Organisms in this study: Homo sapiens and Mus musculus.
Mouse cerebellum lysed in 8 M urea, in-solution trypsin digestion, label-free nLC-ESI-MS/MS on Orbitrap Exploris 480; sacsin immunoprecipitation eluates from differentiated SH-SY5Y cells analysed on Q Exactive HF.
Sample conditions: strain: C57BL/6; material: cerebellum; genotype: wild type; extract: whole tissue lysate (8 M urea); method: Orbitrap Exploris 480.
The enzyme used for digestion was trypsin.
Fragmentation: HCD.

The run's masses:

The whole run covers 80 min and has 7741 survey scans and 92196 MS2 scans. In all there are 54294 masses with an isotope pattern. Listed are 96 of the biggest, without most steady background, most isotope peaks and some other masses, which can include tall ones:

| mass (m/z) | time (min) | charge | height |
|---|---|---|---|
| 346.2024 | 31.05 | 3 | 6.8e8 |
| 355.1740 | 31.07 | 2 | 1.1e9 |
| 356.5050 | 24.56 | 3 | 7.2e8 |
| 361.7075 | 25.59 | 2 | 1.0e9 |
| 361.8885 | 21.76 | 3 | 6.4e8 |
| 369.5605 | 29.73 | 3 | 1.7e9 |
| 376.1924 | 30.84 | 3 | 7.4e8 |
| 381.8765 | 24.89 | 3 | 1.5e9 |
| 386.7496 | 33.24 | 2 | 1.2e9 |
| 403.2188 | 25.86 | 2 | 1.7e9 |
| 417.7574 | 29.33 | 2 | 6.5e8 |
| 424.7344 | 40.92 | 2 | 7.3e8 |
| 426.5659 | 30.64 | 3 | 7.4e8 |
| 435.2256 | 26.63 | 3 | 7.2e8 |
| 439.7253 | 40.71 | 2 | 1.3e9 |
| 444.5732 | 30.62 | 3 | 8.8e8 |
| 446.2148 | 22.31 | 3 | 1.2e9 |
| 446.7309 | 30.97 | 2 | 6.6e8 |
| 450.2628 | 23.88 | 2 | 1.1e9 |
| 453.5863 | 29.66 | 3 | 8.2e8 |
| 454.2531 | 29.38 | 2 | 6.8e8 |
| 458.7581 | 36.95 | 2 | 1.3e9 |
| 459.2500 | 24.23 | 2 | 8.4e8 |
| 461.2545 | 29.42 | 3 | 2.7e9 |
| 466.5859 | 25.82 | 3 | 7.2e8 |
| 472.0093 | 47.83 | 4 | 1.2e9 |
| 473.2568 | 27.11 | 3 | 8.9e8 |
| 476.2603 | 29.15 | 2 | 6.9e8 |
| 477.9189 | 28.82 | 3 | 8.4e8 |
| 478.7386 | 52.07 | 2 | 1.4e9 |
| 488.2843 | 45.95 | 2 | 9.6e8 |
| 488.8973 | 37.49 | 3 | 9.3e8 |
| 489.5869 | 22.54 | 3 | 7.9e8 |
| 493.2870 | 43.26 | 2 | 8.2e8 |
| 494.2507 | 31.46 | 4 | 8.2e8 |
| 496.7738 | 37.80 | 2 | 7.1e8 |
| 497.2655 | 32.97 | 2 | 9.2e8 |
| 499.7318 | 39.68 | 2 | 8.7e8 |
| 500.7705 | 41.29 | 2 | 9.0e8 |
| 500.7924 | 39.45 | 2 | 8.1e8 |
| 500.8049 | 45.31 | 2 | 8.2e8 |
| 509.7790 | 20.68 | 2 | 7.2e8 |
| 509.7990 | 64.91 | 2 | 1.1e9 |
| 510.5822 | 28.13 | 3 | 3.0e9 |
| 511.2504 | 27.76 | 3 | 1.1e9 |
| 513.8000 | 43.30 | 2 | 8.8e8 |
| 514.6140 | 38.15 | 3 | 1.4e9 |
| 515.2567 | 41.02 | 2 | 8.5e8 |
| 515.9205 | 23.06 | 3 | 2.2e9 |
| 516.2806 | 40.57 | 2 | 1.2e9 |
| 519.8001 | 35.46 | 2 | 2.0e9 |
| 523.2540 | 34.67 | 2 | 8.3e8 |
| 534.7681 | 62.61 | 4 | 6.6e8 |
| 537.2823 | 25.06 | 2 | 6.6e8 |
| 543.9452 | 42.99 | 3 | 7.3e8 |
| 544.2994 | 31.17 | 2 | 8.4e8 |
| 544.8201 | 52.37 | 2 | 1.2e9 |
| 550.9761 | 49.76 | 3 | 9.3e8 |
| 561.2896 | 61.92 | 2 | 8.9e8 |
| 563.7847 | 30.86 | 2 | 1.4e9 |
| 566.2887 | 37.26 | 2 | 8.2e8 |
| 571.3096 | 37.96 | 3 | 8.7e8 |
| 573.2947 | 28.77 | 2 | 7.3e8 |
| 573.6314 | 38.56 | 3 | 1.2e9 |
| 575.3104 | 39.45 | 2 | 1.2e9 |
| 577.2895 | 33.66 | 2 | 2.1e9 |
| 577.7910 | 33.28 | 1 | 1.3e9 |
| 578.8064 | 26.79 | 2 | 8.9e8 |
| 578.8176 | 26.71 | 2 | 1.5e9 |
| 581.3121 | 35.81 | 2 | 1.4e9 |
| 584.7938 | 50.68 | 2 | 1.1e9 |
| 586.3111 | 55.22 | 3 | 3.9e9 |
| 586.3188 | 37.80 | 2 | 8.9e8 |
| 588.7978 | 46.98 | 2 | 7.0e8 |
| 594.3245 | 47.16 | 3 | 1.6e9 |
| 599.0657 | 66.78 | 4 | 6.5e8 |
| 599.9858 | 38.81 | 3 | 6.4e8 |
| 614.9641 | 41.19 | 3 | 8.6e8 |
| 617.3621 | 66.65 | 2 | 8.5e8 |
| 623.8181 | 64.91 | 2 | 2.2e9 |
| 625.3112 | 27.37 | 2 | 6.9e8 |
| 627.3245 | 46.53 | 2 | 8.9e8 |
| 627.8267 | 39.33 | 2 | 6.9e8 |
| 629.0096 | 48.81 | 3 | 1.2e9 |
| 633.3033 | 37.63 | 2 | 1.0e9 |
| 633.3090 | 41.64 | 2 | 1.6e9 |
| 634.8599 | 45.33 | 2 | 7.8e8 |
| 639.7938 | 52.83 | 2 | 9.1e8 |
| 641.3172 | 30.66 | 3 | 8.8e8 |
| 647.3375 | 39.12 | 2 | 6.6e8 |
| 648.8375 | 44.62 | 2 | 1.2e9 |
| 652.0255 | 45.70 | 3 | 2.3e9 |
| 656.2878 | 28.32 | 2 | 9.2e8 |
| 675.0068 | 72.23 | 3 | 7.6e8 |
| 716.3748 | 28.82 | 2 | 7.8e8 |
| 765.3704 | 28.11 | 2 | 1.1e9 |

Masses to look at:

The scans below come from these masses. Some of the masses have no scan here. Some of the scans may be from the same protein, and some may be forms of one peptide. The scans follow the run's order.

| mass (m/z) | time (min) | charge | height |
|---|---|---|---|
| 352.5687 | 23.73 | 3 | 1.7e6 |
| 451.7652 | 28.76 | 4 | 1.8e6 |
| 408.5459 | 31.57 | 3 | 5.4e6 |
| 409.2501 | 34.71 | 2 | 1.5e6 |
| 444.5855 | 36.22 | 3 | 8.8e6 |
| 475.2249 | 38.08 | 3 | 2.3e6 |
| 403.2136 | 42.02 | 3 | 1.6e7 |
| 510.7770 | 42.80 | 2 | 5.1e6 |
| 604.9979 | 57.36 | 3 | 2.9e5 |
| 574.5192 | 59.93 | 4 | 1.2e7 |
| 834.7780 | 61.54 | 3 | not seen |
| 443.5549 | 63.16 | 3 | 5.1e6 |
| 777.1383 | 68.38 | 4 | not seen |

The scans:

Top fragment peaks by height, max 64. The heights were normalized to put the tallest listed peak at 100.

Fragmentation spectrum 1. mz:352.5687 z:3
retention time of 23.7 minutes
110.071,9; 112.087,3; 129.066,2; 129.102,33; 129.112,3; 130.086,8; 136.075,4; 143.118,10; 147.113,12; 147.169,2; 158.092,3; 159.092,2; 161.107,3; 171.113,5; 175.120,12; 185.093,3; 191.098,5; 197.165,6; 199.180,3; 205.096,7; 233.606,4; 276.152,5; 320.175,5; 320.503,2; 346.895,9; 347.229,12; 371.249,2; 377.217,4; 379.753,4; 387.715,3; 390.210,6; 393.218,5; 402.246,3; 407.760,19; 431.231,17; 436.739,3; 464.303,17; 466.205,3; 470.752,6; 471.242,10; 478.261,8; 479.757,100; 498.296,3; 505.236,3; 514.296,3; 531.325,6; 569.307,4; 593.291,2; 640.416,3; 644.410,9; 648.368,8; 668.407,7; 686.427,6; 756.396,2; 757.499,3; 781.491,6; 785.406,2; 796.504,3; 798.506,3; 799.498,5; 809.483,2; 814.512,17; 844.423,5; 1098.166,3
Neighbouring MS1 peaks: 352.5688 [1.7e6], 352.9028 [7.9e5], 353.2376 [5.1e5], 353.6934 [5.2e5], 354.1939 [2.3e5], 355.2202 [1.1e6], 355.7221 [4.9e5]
Interpretation: KLGLIRVEK, high, 99%
Annotated peaks:
112.087  immonium R-17
129.102  y1-18
129.112  immonium R
130.086  y1-17
147.113  y1
276.152  y2
346.895  parent-17^3
407.760  y7^2
464.303  y8^2
514.296  y4-17
531.325  y4
644.410  y5
757.499  y6
796.504  y7-18
814.512  y7

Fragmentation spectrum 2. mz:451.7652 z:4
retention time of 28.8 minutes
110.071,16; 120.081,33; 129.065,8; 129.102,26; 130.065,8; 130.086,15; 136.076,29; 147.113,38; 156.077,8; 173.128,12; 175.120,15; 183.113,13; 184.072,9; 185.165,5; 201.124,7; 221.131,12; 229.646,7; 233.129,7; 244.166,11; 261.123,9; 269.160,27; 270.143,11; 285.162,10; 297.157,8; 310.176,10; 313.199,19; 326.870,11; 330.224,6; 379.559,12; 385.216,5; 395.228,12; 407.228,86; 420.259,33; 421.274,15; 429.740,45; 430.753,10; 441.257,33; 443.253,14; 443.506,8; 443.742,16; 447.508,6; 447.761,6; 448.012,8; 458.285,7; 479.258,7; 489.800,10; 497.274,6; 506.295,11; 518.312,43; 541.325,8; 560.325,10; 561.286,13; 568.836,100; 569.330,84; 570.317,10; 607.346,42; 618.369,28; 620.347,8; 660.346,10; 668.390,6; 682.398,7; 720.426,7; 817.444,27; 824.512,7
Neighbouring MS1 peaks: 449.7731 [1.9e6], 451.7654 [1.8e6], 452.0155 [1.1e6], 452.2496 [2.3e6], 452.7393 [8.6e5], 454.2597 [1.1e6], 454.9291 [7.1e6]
Interpretation: RGVQQVTGHGGLRGLLR, high, 99%
Annotated peaks:
110.071  immonium H
175.120  y1
221.131  b4^2
285.162  b5^2
313.199  b3
326.870  y9^3
379.559  y11^3
385.216  b7^2
421.274  y8^2
441.257  b4
447.508  parent-17^4
447.761  parent-17^4+i
448.012  parent-17^4+2i
489.800  y9^2
518.312  y10^2
560.325  y11-17^2
568.836  y11^2
618.369  y12^2
668.390  b6
682.398  y13^2
824.512  y8-17

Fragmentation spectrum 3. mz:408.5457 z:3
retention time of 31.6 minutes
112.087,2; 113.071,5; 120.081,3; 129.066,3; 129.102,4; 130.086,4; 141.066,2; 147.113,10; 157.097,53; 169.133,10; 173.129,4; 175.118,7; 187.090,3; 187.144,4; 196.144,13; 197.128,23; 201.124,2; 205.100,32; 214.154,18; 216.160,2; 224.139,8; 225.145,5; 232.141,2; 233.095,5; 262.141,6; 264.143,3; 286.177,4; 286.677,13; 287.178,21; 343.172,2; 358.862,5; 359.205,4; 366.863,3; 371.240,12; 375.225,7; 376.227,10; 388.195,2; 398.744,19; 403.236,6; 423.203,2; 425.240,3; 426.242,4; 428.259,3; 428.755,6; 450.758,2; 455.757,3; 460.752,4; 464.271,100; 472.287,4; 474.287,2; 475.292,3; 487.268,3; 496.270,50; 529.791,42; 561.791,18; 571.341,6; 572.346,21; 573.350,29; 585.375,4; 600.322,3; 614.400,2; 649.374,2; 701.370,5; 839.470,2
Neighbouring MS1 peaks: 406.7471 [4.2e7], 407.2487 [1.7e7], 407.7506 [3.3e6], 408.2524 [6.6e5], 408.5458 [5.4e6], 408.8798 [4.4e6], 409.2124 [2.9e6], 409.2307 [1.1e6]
Interpretation: TMADRILTM[Oxidation]R, high, 99%
Annotated peaks:
112.087  immonium R-17
175.118  y1
205.100  a2
233.095  b2
359.205  y3-64
371.240  y6-64^2
403.236  y6^2
423.203  y3
428.755  y7-64^2
460.752  y7^2
464.271  y8-64^2
472.287  y4-64
487.268  y8-18^2
496.270  y8^2
529.791  y9-64^2
561.791  y9^2
585.375  y5-64
649.374  y5

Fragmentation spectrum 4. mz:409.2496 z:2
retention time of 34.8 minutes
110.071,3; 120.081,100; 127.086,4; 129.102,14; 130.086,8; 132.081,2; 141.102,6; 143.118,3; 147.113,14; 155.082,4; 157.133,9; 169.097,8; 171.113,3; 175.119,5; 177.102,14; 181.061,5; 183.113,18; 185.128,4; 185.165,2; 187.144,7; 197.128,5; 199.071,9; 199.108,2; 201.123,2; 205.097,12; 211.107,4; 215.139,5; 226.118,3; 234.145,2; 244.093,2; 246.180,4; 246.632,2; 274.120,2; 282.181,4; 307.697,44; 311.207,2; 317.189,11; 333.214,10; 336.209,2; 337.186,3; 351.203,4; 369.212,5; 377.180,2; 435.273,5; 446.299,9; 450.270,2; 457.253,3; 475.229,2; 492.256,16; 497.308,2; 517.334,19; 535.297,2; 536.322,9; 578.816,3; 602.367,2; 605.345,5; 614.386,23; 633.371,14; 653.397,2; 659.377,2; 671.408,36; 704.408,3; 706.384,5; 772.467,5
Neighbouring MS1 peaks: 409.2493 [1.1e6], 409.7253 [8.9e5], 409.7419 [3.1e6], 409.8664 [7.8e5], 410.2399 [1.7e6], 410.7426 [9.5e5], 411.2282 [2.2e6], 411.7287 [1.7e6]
Interpretation: IAPTFIR, high, 98%
Annotated peaks:
120.081  immonium F
157.133  a2
175.119  y1
185.128  b2
282.181  b3
317.189  y5^2
435.273  y3
536.322  y4
633.371  y5
704.408  y6

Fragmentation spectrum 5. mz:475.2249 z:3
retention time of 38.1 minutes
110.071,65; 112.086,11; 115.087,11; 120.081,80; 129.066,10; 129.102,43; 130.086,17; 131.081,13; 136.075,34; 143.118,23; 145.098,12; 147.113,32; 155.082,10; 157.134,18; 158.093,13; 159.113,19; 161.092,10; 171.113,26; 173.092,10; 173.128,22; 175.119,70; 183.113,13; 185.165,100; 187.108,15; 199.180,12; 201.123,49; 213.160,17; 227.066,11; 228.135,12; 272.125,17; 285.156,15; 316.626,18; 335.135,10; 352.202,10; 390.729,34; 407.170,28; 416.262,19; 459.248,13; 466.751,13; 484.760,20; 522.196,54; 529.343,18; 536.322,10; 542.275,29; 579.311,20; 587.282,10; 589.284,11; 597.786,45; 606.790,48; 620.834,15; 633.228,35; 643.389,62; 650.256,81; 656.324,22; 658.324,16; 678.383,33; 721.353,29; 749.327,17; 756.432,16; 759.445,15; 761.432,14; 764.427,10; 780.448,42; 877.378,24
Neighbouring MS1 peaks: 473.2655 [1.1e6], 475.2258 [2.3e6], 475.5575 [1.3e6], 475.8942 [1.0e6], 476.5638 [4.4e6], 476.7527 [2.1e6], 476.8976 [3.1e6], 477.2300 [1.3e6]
Interpretation: LGNYVGAVQDCER, high, 99%
Annotated peaks:
112.086  immonium R-17
136.075  immonium Y
143.118  a2
158.093  y1-17
171.113  b2
175.119  y1
228.135  VGA internal
285.156  b3
316.626  y5-18^2
335.135  GNY internal
407.170  y3
522.196  y4
587.282  b6-17
633.228  y5-17
650.256  y5
658.324  b7-17
749.327  y6
877.378  y8

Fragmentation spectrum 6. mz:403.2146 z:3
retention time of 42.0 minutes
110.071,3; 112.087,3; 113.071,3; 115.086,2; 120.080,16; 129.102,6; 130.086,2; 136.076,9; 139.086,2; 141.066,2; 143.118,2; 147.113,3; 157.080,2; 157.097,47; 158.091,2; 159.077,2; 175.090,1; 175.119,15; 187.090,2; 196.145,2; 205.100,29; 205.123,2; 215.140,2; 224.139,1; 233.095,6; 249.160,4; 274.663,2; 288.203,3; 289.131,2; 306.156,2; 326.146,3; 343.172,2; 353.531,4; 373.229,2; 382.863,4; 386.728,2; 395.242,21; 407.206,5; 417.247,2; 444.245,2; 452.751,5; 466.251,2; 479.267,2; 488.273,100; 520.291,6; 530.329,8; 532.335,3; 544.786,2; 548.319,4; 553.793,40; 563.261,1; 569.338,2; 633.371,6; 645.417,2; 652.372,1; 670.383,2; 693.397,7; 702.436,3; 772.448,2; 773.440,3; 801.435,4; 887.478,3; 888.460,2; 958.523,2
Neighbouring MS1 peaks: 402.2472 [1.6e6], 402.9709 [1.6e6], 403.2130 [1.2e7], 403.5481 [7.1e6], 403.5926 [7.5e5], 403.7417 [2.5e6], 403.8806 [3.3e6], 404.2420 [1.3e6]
Compared with scan 3, the neutral mass is about 15.99 Da lighter. Recurring here: scan 3's b2 and y1. Moved by the same mass, divided by the ion's charge: that scan's y3 to 407.206, y5 to 633.371, y6^2 to 395.242, y7^2 to 452.751, y8^2 to 488.273.
Interpretation: TMADRILTMR, high, 99%
Annotated peaks:
112.087  immonium R-17
158.091  y1-17
175.119  y1
205.100  a2
215.140  LT internal
233.095  b2
289.131  y2-17
306.156  y2
343.172  ADR internal
386.728  y6-17^2
395.242  y6^2
407.206  y3
444.245  y7-17^2
452.751  y7^2
479.267  y8-18^2
488.273  y8^2
520.291  y4
544.786  y9-18^2
553.793  y9^2
633.371  y5
772.448  y6-17
801.435  b7
887.478  y7-17
958.523  y8-17

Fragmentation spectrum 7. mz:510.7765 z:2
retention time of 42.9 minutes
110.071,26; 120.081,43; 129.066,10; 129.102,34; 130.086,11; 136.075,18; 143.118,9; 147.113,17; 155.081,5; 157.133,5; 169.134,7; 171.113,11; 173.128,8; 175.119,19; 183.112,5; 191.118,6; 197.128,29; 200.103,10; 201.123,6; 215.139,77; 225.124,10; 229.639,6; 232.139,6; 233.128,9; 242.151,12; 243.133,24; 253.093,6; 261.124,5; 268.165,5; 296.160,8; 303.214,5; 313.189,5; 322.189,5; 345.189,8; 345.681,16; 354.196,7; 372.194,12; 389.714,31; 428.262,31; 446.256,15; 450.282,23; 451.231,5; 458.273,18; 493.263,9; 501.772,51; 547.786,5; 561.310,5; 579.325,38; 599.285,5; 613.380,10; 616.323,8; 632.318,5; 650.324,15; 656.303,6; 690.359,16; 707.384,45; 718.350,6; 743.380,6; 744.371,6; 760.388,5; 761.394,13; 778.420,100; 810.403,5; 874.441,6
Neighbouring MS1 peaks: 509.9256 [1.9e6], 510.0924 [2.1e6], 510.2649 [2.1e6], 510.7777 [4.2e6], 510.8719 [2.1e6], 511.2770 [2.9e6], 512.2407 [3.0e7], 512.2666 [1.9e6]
Interpretation: ELAQEFRK, high, 99%
Annotated peaks:
120.081  immonium F
129.102  y1-18
130.086  y1-17
147.113  y1
200.103  AQ internal
215.139  a2
225.124  b2-18
243.133  b2
296.160  b3-18
303.214  y2
313.189  LAQ internal
345.189  y5-18^2
345.681  y5-17^2
354.196  y5^2
389.714  y6^2
446.256  y7^2
450.282  y3
501.772  parent-18^2
561.310  y4-18
579.325  y4
690.359  y5-17
707.384  y5
761.394  y6-17
778.420  y6
874.441  b7

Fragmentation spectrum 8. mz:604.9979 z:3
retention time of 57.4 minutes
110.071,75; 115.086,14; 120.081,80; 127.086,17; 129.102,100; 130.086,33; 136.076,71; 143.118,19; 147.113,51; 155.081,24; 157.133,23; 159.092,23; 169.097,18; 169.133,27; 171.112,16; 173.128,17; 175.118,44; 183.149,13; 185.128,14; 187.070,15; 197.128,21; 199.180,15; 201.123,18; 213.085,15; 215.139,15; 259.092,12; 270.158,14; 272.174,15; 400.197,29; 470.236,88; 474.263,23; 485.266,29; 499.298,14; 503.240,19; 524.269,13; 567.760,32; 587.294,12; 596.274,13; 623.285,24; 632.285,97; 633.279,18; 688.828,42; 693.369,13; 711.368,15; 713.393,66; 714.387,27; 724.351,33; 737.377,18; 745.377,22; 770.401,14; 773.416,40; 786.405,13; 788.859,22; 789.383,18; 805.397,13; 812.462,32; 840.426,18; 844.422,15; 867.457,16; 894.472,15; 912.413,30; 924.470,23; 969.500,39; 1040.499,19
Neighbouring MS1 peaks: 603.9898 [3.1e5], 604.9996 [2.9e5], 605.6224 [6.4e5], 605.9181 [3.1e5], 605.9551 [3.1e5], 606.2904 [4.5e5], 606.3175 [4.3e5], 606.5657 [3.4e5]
Interpretation: no confident match

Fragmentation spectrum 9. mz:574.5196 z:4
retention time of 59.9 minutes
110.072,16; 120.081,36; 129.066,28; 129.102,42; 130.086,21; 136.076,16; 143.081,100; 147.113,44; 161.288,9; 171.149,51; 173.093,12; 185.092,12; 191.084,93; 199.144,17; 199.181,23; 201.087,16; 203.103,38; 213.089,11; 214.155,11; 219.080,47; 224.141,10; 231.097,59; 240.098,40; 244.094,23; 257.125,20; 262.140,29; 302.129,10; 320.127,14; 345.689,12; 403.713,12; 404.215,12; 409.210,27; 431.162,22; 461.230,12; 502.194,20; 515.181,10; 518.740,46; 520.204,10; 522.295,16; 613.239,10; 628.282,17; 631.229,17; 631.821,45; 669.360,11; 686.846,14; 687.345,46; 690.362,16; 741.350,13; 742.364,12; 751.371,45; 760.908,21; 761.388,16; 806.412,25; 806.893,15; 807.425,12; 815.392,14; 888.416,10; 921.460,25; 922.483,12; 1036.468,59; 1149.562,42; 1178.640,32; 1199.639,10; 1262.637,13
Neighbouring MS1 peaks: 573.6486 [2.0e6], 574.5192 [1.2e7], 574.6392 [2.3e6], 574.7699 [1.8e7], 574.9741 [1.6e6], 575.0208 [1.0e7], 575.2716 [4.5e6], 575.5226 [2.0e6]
Interpretation: unassigned

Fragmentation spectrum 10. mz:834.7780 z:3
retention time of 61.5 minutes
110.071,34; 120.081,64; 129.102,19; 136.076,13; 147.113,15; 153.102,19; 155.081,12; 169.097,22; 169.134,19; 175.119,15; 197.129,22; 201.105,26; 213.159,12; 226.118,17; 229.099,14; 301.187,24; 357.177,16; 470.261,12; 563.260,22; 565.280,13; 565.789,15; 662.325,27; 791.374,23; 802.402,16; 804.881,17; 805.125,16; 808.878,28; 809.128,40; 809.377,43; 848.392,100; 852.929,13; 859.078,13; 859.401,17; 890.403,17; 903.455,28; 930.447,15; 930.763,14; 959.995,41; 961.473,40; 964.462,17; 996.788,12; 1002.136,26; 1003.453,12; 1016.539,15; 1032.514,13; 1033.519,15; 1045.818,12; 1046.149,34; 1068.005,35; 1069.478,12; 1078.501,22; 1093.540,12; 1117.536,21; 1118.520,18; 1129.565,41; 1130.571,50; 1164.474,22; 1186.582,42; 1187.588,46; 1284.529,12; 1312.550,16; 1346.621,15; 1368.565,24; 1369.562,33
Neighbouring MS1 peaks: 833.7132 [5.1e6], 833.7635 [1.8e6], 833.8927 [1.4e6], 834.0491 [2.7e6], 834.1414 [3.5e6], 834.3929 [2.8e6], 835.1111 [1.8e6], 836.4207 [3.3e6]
Interpretation: ELNLILTTGGTGFAPRDVTPEATK with an M+1 precursor, fairly high, 90%
Annotated peaks:
120.081  immonium F
129.102  y1-18
147.113  y1
301.187  y3-18
357.177  b3
470.261  b4
802.402  y16^2
852.929  y17^2
903.455  y18^2
959.995  y19^2
1016.539  y9

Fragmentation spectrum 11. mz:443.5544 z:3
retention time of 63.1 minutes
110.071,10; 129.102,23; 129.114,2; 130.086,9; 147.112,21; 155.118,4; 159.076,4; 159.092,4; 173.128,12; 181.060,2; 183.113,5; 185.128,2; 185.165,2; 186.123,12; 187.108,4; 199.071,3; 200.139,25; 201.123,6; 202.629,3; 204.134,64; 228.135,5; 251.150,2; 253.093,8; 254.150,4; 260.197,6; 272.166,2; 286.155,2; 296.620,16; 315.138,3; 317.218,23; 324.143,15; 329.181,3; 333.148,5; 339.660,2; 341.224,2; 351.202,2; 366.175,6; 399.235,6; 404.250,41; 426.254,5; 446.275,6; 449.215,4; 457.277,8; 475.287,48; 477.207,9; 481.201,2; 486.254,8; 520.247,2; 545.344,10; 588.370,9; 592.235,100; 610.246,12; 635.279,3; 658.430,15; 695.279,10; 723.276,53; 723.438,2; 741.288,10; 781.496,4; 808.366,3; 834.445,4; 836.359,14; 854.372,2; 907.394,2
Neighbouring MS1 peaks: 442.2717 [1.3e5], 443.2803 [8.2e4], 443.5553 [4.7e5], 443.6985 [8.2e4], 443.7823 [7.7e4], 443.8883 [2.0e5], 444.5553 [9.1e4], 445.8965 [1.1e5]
Interpretation: EDLHDMLASLGK, high, 99%
Annotated peaks:
110.071  immonium H
129.102  y1-18
130.086  y1-17
147.112  y1
159.076  AS internal
173.128  SL-28 internal
183.113  SL-18 internal
185.128  LA internal
186.123  y2-18
187.108  y2-17
201.123  SL internal
202.629  y4^2
204.134  y2
251.150  LH internal
253.093  HD internal
296.620  b5-18^2
317.218  y3
329.181  ASLG internal
351.202  y7-18^2
366.175  DLH internal
404.250  y4
457.277  y5-18
475.287  y5
477.207  b4-18
481.201  DLHD internal
486.254  y9^2
588.370  y6
592.235  b5-18
610.246  b5
723.276  b6-18
741.288  b6
834.445  y8
836.359  b7-18
854.372  b7
907.394  b8-18

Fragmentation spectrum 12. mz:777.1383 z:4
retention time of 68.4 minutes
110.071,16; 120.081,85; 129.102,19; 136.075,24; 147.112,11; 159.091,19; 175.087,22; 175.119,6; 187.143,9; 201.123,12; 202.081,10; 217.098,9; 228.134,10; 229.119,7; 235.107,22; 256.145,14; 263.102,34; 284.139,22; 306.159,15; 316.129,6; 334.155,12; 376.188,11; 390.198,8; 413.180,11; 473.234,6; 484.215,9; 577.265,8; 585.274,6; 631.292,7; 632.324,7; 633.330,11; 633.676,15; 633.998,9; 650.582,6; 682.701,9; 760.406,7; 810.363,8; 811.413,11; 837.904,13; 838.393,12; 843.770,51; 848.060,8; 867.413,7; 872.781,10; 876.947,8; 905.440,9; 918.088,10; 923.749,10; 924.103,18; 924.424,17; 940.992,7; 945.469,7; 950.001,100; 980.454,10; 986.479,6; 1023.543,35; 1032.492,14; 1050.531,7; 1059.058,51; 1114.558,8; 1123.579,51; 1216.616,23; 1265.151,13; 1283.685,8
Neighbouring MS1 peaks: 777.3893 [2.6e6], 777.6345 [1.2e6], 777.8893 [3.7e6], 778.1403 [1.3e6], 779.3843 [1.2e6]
Interpretation: FDLNSPWEAFPAYRQPPESLKLEAGDK, high, 99%
Annotated peaks:
120.081  immonium F
129.102  y1-18
136.075  immonium Y
147.112  y1
159.091  immonium W
201.123  SL internal
202.081  NS internal
228.134  LN internal
229.119  DL internal
235.107  a2
256.145  PW-28 internal
263.102  b2
284.139  PW internal
316.129  WE internal
376.188  b3
390.198  y4
413.180  PWE internal
577.265  b5
631.292  PWEAF internal
632.324  y6
633.330  y12-18^2
633.676  y17^3
682.701  y18^3
760.406  y7
811.413  y21^3
843.770  y22^3
872.781  y23^3
940.992  y17-18^2
950.001  y17^2
1023.543  y18^2
1050.531  y19-17^2
1059.058  y19^2
1114.558  y20-18^2
1123.579  y20^2
1216.616  y21^2
1265.151  y22^2
1283.685  y12

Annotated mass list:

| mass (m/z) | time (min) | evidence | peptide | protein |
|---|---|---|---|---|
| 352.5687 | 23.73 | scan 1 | KLGLIRVEK | Selenoo |
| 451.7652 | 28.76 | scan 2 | RGVQQVTGHGGLRGLLR | Ndufa12 |
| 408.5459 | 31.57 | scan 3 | TMADRILTM[Oxidation]R | Got1 |
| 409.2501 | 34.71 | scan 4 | IAPTFIR | Selenoo |
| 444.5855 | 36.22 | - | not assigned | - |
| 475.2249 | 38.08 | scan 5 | LGNYVGAVQDCER | Sgta |
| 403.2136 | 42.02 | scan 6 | TMADRILTMR | Got1 |
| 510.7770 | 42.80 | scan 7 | ELAQEFRK | Ndufs3 |
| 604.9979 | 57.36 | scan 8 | not assigned | - |
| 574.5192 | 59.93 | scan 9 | not assigned | - |
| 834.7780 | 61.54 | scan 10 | ELNLILTTGGTGFAPRDVTPEATK with an M+1 precursor | Gphn |
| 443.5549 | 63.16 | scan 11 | EDLHDMLASLGK | Myl12b (or a close relative) |
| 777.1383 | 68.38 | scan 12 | FDLNSPWEAFPAYRQPPESLKLEAGDK | Ndufs3 |

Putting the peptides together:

- Scans 1 and 4: 2 peptides of Protein adenylyltransferase SelO, mitochondrial (Selenoo, Q9DBC0). These scans cover residues 248-254 and 428-436 of its 667 residues.
- Scans 7 and 12: 2 peptides of NADH dehydrogenase [ubiquinone] iron-sulfur protein 3, mitochondrial (Ndufs3, Q9DCT2). These scans cover residues 224-258 of its 263 residues.